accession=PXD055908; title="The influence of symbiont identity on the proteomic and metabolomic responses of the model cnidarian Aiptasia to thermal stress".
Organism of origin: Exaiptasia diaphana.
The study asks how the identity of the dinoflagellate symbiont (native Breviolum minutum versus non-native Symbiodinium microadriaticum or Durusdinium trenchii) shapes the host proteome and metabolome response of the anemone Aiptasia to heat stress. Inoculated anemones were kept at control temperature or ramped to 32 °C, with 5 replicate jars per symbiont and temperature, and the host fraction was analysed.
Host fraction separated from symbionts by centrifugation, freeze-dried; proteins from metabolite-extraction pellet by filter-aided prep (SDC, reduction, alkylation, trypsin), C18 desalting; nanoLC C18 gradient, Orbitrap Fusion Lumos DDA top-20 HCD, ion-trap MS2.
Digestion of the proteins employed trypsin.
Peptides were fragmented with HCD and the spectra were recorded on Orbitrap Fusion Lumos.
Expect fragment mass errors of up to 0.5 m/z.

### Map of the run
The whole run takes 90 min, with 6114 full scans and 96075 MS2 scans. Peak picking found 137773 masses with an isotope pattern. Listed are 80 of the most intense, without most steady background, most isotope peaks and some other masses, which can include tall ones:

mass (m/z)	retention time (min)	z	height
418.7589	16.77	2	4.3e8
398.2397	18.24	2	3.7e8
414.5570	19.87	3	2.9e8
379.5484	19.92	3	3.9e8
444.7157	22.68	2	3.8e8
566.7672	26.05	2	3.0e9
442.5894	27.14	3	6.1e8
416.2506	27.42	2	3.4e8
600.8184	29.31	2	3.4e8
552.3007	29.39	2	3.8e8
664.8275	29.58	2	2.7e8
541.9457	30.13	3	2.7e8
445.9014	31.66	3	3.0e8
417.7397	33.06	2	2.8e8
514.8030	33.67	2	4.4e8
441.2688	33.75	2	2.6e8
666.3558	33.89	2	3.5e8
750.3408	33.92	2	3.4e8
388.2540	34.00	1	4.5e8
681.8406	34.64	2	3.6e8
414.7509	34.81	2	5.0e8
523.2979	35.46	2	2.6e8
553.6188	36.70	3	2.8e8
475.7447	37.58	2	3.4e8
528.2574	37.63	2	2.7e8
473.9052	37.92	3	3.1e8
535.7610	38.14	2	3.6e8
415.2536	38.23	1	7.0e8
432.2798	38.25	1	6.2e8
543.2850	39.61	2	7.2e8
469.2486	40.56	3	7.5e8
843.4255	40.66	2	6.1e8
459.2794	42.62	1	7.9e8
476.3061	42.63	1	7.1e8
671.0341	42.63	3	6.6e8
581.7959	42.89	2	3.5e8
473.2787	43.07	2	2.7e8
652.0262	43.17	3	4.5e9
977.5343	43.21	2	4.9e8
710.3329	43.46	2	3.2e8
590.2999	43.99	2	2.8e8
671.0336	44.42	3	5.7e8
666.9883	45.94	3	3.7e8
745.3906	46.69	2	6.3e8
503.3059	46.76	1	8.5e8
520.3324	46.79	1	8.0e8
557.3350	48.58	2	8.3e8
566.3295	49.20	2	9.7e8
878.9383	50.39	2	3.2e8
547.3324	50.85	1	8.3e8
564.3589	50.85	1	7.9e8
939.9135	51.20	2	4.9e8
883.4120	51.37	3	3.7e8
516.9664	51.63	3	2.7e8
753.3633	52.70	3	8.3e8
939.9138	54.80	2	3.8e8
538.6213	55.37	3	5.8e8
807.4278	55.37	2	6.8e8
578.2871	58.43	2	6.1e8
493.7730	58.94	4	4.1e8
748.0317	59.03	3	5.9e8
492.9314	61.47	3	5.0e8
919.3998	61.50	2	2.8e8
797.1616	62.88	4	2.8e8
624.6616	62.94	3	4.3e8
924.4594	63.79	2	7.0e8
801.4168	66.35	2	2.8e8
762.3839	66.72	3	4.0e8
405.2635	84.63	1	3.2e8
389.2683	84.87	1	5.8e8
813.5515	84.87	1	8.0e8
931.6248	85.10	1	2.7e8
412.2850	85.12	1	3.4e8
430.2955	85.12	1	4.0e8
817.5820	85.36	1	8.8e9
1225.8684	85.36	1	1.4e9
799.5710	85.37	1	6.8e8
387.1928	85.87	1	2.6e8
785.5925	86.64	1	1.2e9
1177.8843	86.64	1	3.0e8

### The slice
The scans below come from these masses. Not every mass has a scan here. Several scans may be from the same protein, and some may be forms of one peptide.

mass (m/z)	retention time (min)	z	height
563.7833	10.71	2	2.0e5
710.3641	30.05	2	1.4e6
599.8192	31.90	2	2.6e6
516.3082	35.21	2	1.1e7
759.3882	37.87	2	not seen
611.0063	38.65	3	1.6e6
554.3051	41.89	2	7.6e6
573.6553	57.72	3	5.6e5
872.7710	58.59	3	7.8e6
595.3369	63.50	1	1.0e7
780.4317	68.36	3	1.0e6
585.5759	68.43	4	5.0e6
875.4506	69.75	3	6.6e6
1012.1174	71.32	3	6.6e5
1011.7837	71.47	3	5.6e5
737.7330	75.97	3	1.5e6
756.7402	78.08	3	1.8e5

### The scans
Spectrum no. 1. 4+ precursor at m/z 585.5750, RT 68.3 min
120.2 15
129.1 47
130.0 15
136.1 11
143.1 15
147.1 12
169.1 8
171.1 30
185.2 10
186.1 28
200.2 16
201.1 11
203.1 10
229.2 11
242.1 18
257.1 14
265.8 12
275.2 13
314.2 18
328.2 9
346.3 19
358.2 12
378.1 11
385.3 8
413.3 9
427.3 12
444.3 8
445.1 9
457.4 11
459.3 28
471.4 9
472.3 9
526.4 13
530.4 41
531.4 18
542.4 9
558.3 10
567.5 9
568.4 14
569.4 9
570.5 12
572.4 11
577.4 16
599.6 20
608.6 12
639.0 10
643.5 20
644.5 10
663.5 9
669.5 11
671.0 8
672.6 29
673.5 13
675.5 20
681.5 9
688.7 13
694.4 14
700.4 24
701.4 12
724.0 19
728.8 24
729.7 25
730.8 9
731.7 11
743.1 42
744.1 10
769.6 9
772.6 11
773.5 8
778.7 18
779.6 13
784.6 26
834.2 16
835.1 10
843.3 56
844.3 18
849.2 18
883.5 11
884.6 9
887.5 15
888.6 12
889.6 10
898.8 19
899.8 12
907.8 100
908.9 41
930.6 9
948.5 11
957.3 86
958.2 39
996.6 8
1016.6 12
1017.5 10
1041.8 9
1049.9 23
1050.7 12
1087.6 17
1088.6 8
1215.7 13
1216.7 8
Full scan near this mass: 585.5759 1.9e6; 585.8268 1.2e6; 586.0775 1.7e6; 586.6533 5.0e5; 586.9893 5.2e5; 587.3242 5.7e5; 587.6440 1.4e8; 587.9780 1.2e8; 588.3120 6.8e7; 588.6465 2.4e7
Match: IGAGQVEEVIKQAEDELALAKK (confident)
Protein: NADH dehydrogenase [ubiquinone] 1 alpha subcomplex subunit 5 (A0A913XGW8)
Interpreted peaks:
mz,ion
129.1,y1-H2O
147.1,y1
171.1,b2
242.1,b3
275.2,y2
346.3,y3
427.3,b5
459.3,y4
526.4,b6
530.4,y5
531.4,y5 isotope
608.6,y11++
643.5,y6
644.5,y6 isotope
672.6,y12++
743.1,y21+++
772.6,y7
778.7,y14++
784.6,b15++
843.3,y15++
849.2,b16++
883.5,b9
887.5,y8
907.8,y16++
957.3,y17++
996.6,b10
1016.6,y9
1049.9,y19++
1087.6,y10
1088.6,y10 isotope
1215.7,y11
1216.7,y11 isotope

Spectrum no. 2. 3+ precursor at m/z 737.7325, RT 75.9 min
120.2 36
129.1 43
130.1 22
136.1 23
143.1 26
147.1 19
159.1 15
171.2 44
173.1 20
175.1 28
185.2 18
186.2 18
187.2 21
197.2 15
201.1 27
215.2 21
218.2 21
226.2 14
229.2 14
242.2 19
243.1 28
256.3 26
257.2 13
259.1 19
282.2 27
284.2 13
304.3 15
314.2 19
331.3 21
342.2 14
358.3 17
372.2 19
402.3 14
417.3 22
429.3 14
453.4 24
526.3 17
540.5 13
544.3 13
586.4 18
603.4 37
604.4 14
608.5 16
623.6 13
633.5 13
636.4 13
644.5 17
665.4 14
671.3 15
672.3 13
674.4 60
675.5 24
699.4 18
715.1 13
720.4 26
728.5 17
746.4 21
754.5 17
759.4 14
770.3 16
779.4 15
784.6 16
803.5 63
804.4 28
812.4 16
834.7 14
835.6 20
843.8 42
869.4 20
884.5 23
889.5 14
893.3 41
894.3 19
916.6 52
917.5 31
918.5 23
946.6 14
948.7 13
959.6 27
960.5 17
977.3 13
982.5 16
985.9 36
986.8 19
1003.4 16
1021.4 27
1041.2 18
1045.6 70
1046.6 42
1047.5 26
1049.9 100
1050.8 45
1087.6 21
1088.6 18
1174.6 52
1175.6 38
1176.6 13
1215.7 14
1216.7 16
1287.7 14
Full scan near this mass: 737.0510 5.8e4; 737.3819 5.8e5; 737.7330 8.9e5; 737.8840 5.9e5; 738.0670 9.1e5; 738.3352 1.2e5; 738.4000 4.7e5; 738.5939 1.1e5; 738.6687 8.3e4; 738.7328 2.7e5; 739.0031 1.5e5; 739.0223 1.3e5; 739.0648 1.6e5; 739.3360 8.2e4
Compared with scan 1, the neutral mass is about 128.10 Da lighter. Recurring here: that scan's b2, b3, b6 and y1. Shifted by that mass: that scan's y3 to 218.2 (y2 here), y4 to 331.3 (y3 here), y5 to 402.3 (y4 here), y7 to 644.5 (y6 here), y8 to 759.4 (y7 here).
Match: IGAGQVEEVIKQAEDELALAK (confident)
Protein: NADH dehydrogenase [ubiquinone] 1 alpha subcomplex subunit 5 (A0A913XGW8)
Interpreted peaks:
mz,ion
129.1,y1-H2O
143.1,a2
147.1,y1
171.2,b2
218.2,y2
242.2,b3
331.3,y3
402.3,y4
526.3,b6
544.3,y10++
608.5,y11++
644.5,y6
759.4,y7
784.6,b15++ or b8
843.8,y15++
893.3,y16++
959.6,y9
960.5,y9 isotope
985.9,y18++
1021.4,y19++
1049.9,y20++
1087.6,y10
1088.6,y10 isotope
1215.7,y11

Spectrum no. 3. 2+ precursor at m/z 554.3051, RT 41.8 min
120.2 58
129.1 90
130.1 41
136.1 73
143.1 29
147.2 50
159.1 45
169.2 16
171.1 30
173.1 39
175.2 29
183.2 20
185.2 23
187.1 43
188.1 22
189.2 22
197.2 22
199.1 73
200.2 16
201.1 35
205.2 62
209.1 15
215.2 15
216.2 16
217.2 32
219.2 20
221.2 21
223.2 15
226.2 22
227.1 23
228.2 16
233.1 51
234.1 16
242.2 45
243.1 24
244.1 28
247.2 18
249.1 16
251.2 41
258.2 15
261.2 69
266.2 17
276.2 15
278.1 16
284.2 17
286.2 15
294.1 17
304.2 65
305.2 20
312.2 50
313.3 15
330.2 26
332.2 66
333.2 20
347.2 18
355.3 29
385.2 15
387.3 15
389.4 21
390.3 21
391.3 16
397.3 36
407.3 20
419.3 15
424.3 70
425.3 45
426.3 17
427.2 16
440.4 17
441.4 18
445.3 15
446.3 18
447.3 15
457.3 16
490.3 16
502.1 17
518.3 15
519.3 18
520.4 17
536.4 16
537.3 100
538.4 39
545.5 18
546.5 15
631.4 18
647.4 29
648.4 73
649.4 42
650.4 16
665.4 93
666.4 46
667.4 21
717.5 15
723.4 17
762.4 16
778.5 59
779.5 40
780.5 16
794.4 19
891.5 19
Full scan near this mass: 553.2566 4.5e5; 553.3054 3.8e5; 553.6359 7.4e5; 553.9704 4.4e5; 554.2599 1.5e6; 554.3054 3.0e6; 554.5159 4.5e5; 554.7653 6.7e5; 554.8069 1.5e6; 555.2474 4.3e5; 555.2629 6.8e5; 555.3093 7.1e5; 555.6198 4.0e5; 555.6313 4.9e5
Match: ESLIQLYNK (confident)
Protein: NADH dehydrogenase [ubiquinone] 1 alpha subcomplex subunit 5 (A0A913XGW8)
Interpreted peaks:
mz,ion
129.1,y1-H2O
136.1,Imm-Y
147.2,y1
199.1,b2-H2O
217.2,b2
261.2,y2
312.2,b3-H2O
330.2,b3
407.3,y3-NH3
424.3,y3
446.3,y7++
537.3,y4
538.4,y4 isotope
545.5,precursor-H2O++
665.4,y5
666.4,y5 isotope
778.5,y6
891.5,y7

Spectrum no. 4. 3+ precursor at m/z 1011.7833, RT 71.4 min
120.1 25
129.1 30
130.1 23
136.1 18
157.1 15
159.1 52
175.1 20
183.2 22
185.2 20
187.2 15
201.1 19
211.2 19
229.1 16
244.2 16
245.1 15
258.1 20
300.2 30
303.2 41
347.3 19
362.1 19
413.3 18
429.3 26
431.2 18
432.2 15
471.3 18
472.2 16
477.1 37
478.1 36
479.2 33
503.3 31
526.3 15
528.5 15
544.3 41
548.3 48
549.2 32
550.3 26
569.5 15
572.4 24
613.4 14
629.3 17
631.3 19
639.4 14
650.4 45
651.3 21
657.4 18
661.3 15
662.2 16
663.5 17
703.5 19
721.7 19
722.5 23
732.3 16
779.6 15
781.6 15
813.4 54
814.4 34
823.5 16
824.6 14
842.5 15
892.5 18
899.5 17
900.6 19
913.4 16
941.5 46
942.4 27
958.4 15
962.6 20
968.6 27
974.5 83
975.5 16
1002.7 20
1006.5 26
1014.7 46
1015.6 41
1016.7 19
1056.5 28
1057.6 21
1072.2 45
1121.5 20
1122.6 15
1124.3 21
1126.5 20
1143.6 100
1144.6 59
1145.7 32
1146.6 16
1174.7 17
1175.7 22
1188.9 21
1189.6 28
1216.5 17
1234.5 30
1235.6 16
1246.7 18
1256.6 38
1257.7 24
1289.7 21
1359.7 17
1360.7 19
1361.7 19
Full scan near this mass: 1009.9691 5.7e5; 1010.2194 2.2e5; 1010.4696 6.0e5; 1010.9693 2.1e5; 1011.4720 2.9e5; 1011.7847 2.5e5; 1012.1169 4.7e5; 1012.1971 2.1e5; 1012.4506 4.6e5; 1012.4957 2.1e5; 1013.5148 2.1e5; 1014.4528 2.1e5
Match: IPSDEDSFNNDIEDWISDKYFAEQR (confident)
Protein: Lipoxygenase domain-containing protein (A0A913X8E2)
Interpreted peaks:
mz,ion
120.1,Imm-F
136.1,Imm-Y
157.1,y1-H2O
159.1,Imm-W
175.1,y1
183.2,a2
211.2,b2
303.2,y2
413.3,b4
432.2,y3
471.3,y7++
503.3,y4
572.4,y9++
639.4,b6-H2O or y15+++
650.4,y5
651.3,y5 isotope
657.4,b6
779.6,y12++
813.4,y6
814.4,y6 isotope
900.6,y14++
941.5,y7
942.4,y7 isotope
974.5,y24+++
1056.5,y8
1057.6,y8 isotope
1072.2,y17++
1126.5,y9-NH3
1143.6,y9
1144.6,y9 isotope
1216.5,b11-H2O
1234.5,b11
1235.6,b11 isotope
1246.7,y20++
1256.6,y10
1257.7,y10 isotope

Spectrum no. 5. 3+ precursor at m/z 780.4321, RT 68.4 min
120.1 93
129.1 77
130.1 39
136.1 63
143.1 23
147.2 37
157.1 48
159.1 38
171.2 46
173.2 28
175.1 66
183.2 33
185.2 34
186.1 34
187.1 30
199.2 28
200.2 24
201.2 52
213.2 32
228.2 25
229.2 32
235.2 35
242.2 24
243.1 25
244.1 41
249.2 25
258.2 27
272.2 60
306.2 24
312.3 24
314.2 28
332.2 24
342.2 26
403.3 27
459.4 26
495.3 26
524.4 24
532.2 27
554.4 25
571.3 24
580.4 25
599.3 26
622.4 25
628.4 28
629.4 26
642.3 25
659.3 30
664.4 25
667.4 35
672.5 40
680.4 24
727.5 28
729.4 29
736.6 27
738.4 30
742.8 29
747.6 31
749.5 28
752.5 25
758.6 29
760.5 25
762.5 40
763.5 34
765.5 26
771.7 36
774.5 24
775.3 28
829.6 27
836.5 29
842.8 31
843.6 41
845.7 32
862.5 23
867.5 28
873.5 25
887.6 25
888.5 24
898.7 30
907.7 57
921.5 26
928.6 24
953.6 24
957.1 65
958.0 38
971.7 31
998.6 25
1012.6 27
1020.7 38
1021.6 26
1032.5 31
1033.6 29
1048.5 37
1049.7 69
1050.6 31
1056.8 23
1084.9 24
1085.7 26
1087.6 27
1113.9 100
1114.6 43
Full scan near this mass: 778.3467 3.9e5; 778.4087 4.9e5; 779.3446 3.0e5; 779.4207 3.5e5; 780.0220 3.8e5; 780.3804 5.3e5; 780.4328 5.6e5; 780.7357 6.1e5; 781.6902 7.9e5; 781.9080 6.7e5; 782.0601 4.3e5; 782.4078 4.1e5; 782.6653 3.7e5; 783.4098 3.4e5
Same neutral mass as scan 1, at another charge and at about the same time. Recurring here: scan 1's y1, y4, y8, y10, y12++, y16++, y17++ and y19++.
Match: IGAGQVEEVIKQAEDELALAKK (confident)
Protein: NADH dehydrogenase [ubiquinone] 1 alpha subcomplex subunit 5 (A0A913XGW8)
Interpreted peaks:
mz,ion
129.1,y1-H2O
143.1,a2
147.2,y1
171.2,b2
242.2,b3
258.2,y2-NH3
459.4,y4
672.5,y12++
729.4,y13++
887.6,y8
907.7,y16++
957.1,y17++
998.6,y9-H2O
1049.7,y19++
1087.6,y10
1113.9,y21++

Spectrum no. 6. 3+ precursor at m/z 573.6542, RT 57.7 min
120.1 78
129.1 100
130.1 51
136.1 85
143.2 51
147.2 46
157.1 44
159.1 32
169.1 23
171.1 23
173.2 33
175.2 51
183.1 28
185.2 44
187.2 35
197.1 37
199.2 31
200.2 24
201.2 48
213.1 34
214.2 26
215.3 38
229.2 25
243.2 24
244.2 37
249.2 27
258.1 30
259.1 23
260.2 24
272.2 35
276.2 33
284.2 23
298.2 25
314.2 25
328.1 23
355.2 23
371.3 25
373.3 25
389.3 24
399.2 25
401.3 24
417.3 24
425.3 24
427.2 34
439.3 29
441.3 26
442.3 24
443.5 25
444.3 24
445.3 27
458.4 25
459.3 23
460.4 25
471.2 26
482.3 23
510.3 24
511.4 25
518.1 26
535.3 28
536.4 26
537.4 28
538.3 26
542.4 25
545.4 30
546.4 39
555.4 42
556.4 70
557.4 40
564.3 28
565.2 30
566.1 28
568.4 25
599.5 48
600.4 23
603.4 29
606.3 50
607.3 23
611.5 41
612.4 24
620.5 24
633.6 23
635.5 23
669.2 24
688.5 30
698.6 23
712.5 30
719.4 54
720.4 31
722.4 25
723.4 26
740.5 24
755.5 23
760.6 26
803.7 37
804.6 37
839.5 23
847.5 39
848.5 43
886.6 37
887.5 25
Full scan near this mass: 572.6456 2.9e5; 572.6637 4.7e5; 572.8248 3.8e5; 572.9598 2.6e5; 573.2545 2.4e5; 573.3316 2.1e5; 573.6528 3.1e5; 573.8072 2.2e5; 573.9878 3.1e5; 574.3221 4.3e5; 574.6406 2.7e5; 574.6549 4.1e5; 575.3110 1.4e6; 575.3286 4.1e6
Match: HAPNDAILSSIPILEK isolated at M+1 (confident)
Protein: Uncharacterized protein (A0A913WV04)
Interpreted peaks:
mz,ion
129.1,y1-H2O
147.2,y1
276.2,y2
371.3,y3-H2O
389.3,y3
460.4,b9++
535.3,b5
599.5,y5
600.4,y5 isotope
606.3,b6
607.3,b6 isotope
712.5,y6
719.4,b7
720.4,b7 isotope
755.5,y14++
886.6,y8
887.5,y8 isotope

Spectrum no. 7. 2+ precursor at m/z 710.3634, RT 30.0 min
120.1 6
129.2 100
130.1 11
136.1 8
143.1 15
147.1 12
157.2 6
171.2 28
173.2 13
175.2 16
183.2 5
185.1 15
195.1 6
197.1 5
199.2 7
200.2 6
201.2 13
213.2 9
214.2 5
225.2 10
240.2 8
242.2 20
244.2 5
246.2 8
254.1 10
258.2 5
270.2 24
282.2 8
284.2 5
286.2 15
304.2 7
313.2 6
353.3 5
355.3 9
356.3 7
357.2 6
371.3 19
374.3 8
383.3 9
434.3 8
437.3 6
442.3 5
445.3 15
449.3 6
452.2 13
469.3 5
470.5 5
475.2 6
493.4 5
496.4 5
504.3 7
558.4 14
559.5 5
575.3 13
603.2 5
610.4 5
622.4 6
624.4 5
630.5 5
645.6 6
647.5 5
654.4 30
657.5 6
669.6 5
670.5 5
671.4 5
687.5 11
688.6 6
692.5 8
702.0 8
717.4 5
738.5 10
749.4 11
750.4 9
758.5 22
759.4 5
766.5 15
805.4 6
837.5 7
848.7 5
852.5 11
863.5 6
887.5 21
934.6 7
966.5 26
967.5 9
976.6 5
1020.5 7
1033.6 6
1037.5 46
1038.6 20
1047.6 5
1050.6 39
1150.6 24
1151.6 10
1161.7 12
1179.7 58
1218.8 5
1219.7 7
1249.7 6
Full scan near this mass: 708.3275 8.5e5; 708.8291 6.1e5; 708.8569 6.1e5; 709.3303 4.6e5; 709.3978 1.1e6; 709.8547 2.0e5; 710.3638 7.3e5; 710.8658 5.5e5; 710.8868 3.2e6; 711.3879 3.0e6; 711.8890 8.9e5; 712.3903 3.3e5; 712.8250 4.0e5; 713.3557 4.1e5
Match: AVVIANNYAAEER (confident)
Protein: Uncharacterized protein (A0A913WV04)
Interpreted peaks:
mz,ion
136.1,Imm-Y
143.1,a2
157.2,y1-H2O
171.2,b2
175.2,y1
242.2,a3
270.2,b3
286.2,y2-H2O
304.2,y2
355.3,a4
383.3,b4
504.3,y4
558.4,y5-NH3
559.5,y5-NH3 isotope
575.3,y5
654.4,a7
852.5,y7
966.5,y8
967.5,y8 isotope
1020.5,y9-NH3
1037.5,y9
1038.6,y9 isotope
1150.6,y10
1151.6,y10 isotope
1249.7,y11

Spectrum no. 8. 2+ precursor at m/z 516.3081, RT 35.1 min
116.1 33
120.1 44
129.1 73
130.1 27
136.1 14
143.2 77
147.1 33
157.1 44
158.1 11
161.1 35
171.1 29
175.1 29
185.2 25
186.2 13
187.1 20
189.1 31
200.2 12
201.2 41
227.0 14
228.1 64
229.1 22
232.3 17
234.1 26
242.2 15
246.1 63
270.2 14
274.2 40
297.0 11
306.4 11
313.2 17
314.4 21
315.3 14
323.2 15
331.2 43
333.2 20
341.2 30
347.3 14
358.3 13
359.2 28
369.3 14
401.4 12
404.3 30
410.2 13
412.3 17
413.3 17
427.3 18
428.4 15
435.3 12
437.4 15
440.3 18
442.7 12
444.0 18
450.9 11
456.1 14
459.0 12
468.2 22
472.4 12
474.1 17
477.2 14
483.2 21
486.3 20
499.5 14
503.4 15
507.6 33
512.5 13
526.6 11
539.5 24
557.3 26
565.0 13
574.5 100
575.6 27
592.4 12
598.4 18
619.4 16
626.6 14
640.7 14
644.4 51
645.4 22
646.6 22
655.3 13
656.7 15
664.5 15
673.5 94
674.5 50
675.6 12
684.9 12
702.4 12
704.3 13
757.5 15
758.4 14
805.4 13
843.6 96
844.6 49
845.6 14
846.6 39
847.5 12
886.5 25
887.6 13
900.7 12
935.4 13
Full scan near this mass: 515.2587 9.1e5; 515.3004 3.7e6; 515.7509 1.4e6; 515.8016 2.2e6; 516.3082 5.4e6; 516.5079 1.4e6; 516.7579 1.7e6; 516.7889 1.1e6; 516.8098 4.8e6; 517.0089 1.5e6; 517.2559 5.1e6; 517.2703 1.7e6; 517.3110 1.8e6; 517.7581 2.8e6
Match: STGLVGLAVSK (confident)
Protein: NADH dehydrogenase [ubiquinone] 1 alpha subcomplex subunit 5 (A0A913XGW8)
Interpreted peaks:
mz,ion
129.1,y1-H2O
147.1,y1
161.1,a2
171.1,b2-H2O
189.1,b2
228.1,b3-H2O
246.1,b3
331.2,a4
341.2,b4-H2O
359.2,b4
404.3,y4
440.3,b5-H2O
507.6,precursor-H2O++
574.5,y6
575.6,y6 isotope
673.5,y7
674.5,y7 isotope
843.6,y9
844.6,y9 isotope

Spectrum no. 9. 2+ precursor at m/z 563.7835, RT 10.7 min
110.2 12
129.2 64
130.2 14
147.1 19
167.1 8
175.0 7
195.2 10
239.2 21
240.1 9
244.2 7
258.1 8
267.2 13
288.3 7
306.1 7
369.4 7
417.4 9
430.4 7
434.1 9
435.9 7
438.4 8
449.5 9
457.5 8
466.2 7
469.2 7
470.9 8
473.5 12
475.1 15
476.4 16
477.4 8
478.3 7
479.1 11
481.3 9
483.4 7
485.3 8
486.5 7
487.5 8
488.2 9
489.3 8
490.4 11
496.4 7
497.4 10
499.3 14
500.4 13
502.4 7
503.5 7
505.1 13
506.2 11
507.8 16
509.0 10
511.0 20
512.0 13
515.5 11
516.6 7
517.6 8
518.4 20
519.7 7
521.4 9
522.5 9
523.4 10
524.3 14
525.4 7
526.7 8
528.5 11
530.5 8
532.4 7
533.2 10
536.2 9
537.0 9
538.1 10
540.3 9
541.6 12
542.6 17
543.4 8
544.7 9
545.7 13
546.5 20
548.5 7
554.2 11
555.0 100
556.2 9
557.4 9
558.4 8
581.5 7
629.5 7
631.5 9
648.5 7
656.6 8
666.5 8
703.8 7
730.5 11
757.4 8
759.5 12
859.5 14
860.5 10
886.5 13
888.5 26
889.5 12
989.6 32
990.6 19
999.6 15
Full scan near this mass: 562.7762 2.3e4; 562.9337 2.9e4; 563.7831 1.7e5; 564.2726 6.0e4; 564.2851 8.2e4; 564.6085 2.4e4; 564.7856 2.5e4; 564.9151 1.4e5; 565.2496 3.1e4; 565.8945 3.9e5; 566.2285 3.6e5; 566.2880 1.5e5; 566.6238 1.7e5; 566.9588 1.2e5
Match: HTEQITNQR (confident)
Protein: NADH dehydrogenase [ubiquinone] 1 alpha subcomplex subunit 5 (A0A913XGW8)
Interpreted peaks:
mz,ion
175.0,y1
239.2,b2
417.4,y3
496.4,b4
518.4,y4
555.0,precursor-H2O++
631.5,y5
759.5,y6
888.5,y7
889.5,y7 isotope
989.6,y8
990.6,y8 isotope

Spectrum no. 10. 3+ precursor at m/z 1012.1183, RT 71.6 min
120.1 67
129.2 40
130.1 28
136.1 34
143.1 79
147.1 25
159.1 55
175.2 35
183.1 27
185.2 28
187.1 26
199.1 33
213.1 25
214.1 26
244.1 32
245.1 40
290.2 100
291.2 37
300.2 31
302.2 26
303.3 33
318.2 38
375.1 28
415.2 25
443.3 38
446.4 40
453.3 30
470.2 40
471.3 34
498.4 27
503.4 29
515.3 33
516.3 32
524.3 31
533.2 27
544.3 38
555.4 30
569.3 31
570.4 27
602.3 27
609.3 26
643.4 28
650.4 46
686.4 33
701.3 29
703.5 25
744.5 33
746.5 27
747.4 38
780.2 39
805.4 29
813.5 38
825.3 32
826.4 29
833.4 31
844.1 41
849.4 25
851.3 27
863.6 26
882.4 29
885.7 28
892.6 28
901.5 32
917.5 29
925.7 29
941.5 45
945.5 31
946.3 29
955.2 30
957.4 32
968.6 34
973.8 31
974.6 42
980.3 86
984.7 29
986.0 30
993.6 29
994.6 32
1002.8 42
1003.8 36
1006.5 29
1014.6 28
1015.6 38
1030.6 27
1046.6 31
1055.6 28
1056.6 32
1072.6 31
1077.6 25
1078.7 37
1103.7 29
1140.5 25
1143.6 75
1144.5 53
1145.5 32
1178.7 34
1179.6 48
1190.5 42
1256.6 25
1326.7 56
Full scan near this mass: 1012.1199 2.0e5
Match: IPSDEDSFNNDIEDWISDKYFAEQR isolated at M+1 (confident)
Protein: Lipoxygenase domain-containing protein (A0A913X8E2)
Interpreted peaks:
mz,ion
120.1,Imm-F
136.1,Imm-Y
159.1,Imm-W
175.2,y1
183.1,a2
303.3,y2
415.2,y3-NH3
503.4,y4
650.4,y5
744.5,b7
813.5,y6
844.1,y13++
941.5,y7
1056.6,y8
1143.6,y9
1144.5,y9 isotope
1256.6,y10

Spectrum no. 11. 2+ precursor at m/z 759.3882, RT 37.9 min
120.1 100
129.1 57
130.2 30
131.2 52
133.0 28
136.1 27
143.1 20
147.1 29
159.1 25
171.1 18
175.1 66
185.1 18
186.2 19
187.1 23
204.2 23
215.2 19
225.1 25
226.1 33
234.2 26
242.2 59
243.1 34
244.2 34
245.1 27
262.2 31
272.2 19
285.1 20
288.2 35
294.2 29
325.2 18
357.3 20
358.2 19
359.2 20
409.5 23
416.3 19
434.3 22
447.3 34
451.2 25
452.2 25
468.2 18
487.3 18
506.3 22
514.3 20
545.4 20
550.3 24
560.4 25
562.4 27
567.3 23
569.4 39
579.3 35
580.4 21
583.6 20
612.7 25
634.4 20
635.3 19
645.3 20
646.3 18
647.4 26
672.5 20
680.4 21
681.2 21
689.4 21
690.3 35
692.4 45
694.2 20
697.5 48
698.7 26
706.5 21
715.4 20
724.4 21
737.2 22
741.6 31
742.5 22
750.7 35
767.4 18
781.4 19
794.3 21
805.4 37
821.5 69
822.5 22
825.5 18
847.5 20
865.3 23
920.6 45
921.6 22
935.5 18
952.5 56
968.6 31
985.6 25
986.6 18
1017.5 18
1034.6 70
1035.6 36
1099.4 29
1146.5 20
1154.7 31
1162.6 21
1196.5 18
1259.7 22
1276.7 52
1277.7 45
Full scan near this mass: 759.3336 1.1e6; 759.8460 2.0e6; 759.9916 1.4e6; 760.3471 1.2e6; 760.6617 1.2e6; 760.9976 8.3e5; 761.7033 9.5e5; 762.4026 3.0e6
Match: LQNQNVELQFER (confident)
Protein: Uncharacterized protein (A0A913WV04)
Interpreted peaks:
mz,ion
120.1,Imm-F
175.1,y1
225.1,b2-NH3
242.2,b2
451.2,y3
562.4,y4-NH3
579.3,y4
680.4,b6-NH3
692.4,y5
697.5,b6
698.7,b6 isotope
750.7,precursor-H2O++
821.5,y6
822.5,y6 isotope
920.6,y7
921.6,y7 isotope
1017.5,y8-NH3
1034.6,y8
1035.6,y8 isotope
1162.6,y9
1259.7,y10-NH3
1276.7,y10
1277.7,y10 isotope

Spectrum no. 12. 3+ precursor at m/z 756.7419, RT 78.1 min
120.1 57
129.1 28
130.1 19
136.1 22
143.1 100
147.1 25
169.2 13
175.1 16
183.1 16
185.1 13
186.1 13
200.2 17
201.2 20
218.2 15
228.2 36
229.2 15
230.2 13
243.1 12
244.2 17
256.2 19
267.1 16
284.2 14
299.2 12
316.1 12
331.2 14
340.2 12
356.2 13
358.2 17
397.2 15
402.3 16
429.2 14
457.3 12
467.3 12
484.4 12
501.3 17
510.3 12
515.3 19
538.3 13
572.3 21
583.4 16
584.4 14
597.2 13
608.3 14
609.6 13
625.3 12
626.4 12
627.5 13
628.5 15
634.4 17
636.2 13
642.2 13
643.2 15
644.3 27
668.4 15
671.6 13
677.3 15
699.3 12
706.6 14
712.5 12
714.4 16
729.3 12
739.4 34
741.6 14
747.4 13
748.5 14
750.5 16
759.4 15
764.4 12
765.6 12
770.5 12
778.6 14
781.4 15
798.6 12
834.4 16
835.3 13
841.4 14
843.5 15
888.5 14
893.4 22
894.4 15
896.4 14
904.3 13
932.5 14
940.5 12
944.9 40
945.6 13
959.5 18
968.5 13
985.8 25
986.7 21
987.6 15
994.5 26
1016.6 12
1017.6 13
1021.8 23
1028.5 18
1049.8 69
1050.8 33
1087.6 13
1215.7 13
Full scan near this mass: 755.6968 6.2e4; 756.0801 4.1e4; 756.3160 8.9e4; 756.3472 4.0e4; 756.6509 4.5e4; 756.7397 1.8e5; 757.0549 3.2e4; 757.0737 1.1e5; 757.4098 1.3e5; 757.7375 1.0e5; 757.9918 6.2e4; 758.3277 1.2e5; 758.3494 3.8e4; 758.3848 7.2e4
Compared with scan 2, the neutral mass is about 57.03 Da heavier. The peaks in common include scan 2's y7, y9, y10, y11, y11++, y15++, y18++ and y20++. Moved by the same mass: that scan's b2 to 228.2, b3 to 299.2.
Match: [+57.0215]-IGAGQVEEVIKQAEDELALAK (fairly confident)
Protein: NADH dehydrogenase [ubiquinone] 1 alpha subcomplex subunit 5 (A0A913XGW8)
Interpreted peaks:
mz,ion
143.1,a1
147.1,y1
201.2,y2-NH3
218.2,y2
228.2,b2
299.2,b3
331.2,y3
356.2,b4
402.3,y4
515.3,y5
608.3,y11++
644.3,y6
714.4,y13++
759.4,y7
841.4,b8
843.5,y15++
888.5,y8
940.5,b9
959.5,y9
985.8,y18++
1049.8,y20++
1087.6,y10
1215.7,y11

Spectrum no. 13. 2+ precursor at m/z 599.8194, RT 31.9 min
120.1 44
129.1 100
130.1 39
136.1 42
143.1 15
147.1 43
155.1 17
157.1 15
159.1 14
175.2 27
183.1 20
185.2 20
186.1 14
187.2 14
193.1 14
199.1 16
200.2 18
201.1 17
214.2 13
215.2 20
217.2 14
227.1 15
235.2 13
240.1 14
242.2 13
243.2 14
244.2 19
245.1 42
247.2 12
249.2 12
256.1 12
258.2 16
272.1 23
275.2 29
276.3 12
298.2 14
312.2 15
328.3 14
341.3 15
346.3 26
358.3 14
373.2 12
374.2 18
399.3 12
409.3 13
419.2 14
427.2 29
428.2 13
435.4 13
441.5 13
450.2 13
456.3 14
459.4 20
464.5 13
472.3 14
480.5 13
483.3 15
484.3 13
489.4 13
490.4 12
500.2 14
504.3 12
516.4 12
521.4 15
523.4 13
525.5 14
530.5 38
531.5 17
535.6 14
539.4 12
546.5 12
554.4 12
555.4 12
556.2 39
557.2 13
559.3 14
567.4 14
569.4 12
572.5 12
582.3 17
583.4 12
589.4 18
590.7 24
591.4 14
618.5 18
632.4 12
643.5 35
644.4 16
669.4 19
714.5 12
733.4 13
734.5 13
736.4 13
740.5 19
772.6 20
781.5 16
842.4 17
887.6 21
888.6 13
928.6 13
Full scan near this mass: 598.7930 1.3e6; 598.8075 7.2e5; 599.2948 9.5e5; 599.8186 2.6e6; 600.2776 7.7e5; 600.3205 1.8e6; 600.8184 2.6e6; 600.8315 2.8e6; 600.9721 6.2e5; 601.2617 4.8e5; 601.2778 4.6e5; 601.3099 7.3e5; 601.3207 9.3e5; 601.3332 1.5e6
Compared with scan 1, this peptide measures about 1140.65 Da lighter. Shared peaks include that scan's y1, y2, y3, y4, y5, y6, y7 and y8.
Match: [-17.0265]-QAEDELALAKK (confident)
Protein: NADH dehydrogenase [ubiquinone] 1 alpha subcomplex subunit 5 (A0A913XGW8)
Interpreted peaks:
mz,ion
129.1,y1-H2O
147.1,y1
155.1,a2
183.1,b2
258.2,y2-NH3
275.2,y2
312.2,b3
328.3,y3-H2O
346.3,y3
427.2,b4
459.4,y4
530.5,y5
531.5,y5 isotope
556.2,b5
557.2,b5 isotope
643.5,y6
644.4,y6 isotope
669.4,b6
772.6,y7
887.6,y8
888.6,y8 isotope

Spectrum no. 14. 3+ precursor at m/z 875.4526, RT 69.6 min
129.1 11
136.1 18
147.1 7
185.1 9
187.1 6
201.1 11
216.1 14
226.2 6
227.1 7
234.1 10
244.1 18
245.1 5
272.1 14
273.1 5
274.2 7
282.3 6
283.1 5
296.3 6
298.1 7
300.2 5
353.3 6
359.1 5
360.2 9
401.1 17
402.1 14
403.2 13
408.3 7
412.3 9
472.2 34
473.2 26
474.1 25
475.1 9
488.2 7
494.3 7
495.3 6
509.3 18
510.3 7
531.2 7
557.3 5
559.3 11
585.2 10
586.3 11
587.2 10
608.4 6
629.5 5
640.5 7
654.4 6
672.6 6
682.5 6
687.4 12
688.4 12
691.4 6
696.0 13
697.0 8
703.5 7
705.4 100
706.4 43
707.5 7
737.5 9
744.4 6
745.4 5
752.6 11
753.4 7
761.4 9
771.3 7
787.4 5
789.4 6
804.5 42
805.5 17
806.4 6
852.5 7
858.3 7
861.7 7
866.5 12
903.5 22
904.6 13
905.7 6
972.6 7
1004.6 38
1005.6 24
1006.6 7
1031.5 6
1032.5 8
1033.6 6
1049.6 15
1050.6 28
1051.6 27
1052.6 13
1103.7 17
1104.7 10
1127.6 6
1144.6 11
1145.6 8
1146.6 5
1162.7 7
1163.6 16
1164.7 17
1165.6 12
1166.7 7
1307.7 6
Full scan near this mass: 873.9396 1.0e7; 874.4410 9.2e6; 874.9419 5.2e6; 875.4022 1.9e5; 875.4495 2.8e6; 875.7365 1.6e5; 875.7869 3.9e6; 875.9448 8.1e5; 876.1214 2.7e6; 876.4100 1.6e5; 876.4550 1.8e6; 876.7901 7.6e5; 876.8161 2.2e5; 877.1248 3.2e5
Match: NEDEDSVNKLYTLVTVVPVTNFK (confident)
Protein: Large ribosomal subunit protein eL31 (A0A913YC51)
Interpreted peaks:
mz,ion
129.1,y1-H2O
136.1,Imm-Y
147.1,y1
216.1,a2
227.1,b2-NH3
244.1,b2
353.3,y6++
359.1,b3
408.3,y3
488.2,b4
509.3,y4
510.3,y4 isotope
585.2,b5-H2O
608.4,y5
654.4,b11++
687.4,y6-H2O
696.0,b12-H2O++
705.4,y6
706.4,y6 isotope
752.6,b13-H2O++
761.4,b13++
771.3,b7-H2O
787.4,y7-NH3
789.4,b7
804.5,y7
805.5,y7 isotope
903.5,y8
904.6,y8 isotope
1004.6,y9
1005.6,y9 isotope
1031.5,b9
1049.6,b19-H2O++
1103.7,y10
1104.7,y10 isotope
1127.6,b10-NH3
1144.6,b10
1145.6,b10 isotope
1307.7,b11

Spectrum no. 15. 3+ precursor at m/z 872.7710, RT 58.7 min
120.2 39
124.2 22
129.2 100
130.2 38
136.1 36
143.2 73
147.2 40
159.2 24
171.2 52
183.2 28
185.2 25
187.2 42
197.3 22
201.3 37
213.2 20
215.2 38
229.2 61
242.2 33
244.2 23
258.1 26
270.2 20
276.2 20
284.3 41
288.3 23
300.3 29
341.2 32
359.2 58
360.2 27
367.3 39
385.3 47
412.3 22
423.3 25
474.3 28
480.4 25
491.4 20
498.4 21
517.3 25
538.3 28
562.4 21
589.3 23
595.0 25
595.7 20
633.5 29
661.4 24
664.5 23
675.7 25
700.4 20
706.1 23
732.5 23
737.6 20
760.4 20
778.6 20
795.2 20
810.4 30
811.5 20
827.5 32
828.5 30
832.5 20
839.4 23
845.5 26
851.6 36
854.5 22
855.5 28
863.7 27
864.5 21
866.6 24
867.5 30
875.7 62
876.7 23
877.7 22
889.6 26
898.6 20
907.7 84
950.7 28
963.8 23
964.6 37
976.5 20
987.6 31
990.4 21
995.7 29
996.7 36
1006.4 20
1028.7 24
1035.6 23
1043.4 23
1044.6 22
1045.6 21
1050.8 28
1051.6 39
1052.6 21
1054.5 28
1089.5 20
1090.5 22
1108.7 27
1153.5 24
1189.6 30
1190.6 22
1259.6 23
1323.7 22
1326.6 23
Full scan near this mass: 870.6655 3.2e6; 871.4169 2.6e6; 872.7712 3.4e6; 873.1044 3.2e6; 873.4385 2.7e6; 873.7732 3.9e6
Match: unassigned

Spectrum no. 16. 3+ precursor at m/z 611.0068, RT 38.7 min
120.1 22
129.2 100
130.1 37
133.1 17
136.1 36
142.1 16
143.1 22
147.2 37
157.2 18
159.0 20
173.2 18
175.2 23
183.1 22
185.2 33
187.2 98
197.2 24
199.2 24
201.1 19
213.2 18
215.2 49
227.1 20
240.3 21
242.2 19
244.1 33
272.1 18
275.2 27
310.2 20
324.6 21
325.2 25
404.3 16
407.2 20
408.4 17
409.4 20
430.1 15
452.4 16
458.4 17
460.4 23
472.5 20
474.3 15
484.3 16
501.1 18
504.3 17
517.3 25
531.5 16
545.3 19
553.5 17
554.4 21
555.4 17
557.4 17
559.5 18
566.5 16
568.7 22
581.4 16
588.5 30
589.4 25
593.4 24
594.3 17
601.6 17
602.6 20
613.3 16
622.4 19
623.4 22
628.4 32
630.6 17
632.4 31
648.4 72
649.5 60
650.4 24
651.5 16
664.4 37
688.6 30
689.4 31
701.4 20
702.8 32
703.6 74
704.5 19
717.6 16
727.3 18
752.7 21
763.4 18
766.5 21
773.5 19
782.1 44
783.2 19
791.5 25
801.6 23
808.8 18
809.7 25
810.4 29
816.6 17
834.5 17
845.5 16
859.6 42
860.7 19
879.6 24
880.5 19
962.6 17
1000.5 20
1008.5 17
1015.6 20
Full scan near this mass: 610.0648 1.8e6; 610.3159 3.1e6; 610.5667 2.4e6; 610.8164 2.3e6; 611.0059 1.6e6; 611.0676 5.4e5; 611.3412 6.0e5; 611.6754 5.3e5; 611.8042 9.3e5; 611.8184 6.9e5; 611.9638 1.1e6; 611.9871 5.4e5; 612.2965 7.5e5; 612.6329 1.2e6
Match: LTLVKEESDIDALEKK (confident)
Protein: NADH dehydrogenase [ubiquinone] 1 alpha subcomplex subunit 5 (A0A913XGW8)
Interpreted peaks:
mz,ion
129.2,y1-H2O
147.2,y1
187.2,a2
197.2,b2-H2O
215.2,b2
275.2,y2
404.3,y3
407.2,b7++
517.3,y4
588.5,y5
622.4,b11++
702.8,y12++
703.6,y6
704.5,y6 isotope
752.7,y13++
816.6,y7
859.6,y15++
1015.6,b9

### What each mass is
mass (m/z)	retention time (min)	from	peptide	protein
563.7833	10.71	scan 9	HTEQITNQR	NADH dehydrogenase [ubiquinone] 1 alpha subcomplex subunit 5 (A0A913XGW8)
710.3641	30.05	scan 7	AVVIANNYAAEER	Uncharacterized protein (A0A913WV04)
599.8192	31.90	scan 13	[-17.0265]-QAEDELALAKK	NADH dehydrogenase [ubiquinone] 1 alpha subcomplex subunit 5 (A0A913XGW8)
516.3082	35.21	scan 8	STGLVGLAVSK	NADH dehydrogenase [ubiquinone] 1 alpha subcomplex subunit 5 (A0A913XGW8)
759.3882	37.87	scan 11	LQNQNVELQFER	Uncharacterized protein (A0A913WV04)
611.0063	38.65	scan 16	LTLVKEESDIDALEKK	NADH dehydrogenase [ubiquinone] 1 alpha subcomplex subunit 5 (A0A913XGW8)
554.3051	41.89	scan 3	ESLIQLYNK	NADH dehydrogenase [ubiquinone] 1 alpha subcomplex subunit 5 (A0A913XGW8)
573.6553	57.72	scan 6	HAPNDAILSSIPILEK isolated at M+1	Uncharacterized protein (A0A913WV04)
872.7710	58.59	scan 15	no label	-
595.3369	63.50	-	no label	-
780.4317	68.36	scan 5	IGAGQVEEVIKQAEDELALAKK	NADH dehydrogenase [ubiquinone] 1 alpha subcomplex subunit 5 (A0A913XGW8)
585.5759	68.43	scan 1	IGAGQVEEVIKQAEDELALAKK	NADH dehydrogenase [ubiquinone] 1 alpha subcomplex subunit 5 (A0A913XGW8)
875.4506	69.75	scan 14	NEDEDSVNKLYTLVTVVPVTNFK	Large ribosomal subunit protein eL31 (A0A913YC51)
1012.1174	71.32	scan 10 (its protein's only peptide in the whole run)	IPSDEDSFNNDIEDWISDKYFAEQR isolated at M+1	Lipoxygenase domain-containing protein (A0A913X8E2) (rests on one peptide)
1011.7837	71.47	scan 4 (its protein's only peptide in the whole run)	IPSDEDSFNNDIEDWISDKYFAEQR	Lipoxygenase domain-containing protein (A0A913X8E2) (rests on one peptide)
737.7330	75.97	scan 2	IGAGQVEEVIKQAEDELALAK	NADH dehydrogenase [ubiquinone] 1 alpha subcomplex subunit 5 (A0A913XGW8)
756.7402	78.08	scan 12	[+57.0215]-IGAGQVEEVIKQAEDELALAK	NADH dehydrogenase [ubiquinone] 1 alpha subcomplex subunit 5 (A0A913XGW8)

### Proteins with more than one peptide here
- Scans 1, 2, 3, 5, 8, 9, 12, 13 and 16: 7 peptides of NADH dehydrogenase [ubiquinone] 1 alpha subcomplex subunit 5 (A0A913XGW8). These scans cover residues 8-18, 22-30 and 47-93 of its 115 residues.
- Scans 6, 7 and 11: 3 peptides of Uncharacterized protein (A0A913WV04). These scans cover residues 539-554, 608-619 and 1328-1340 of its 1416 residues.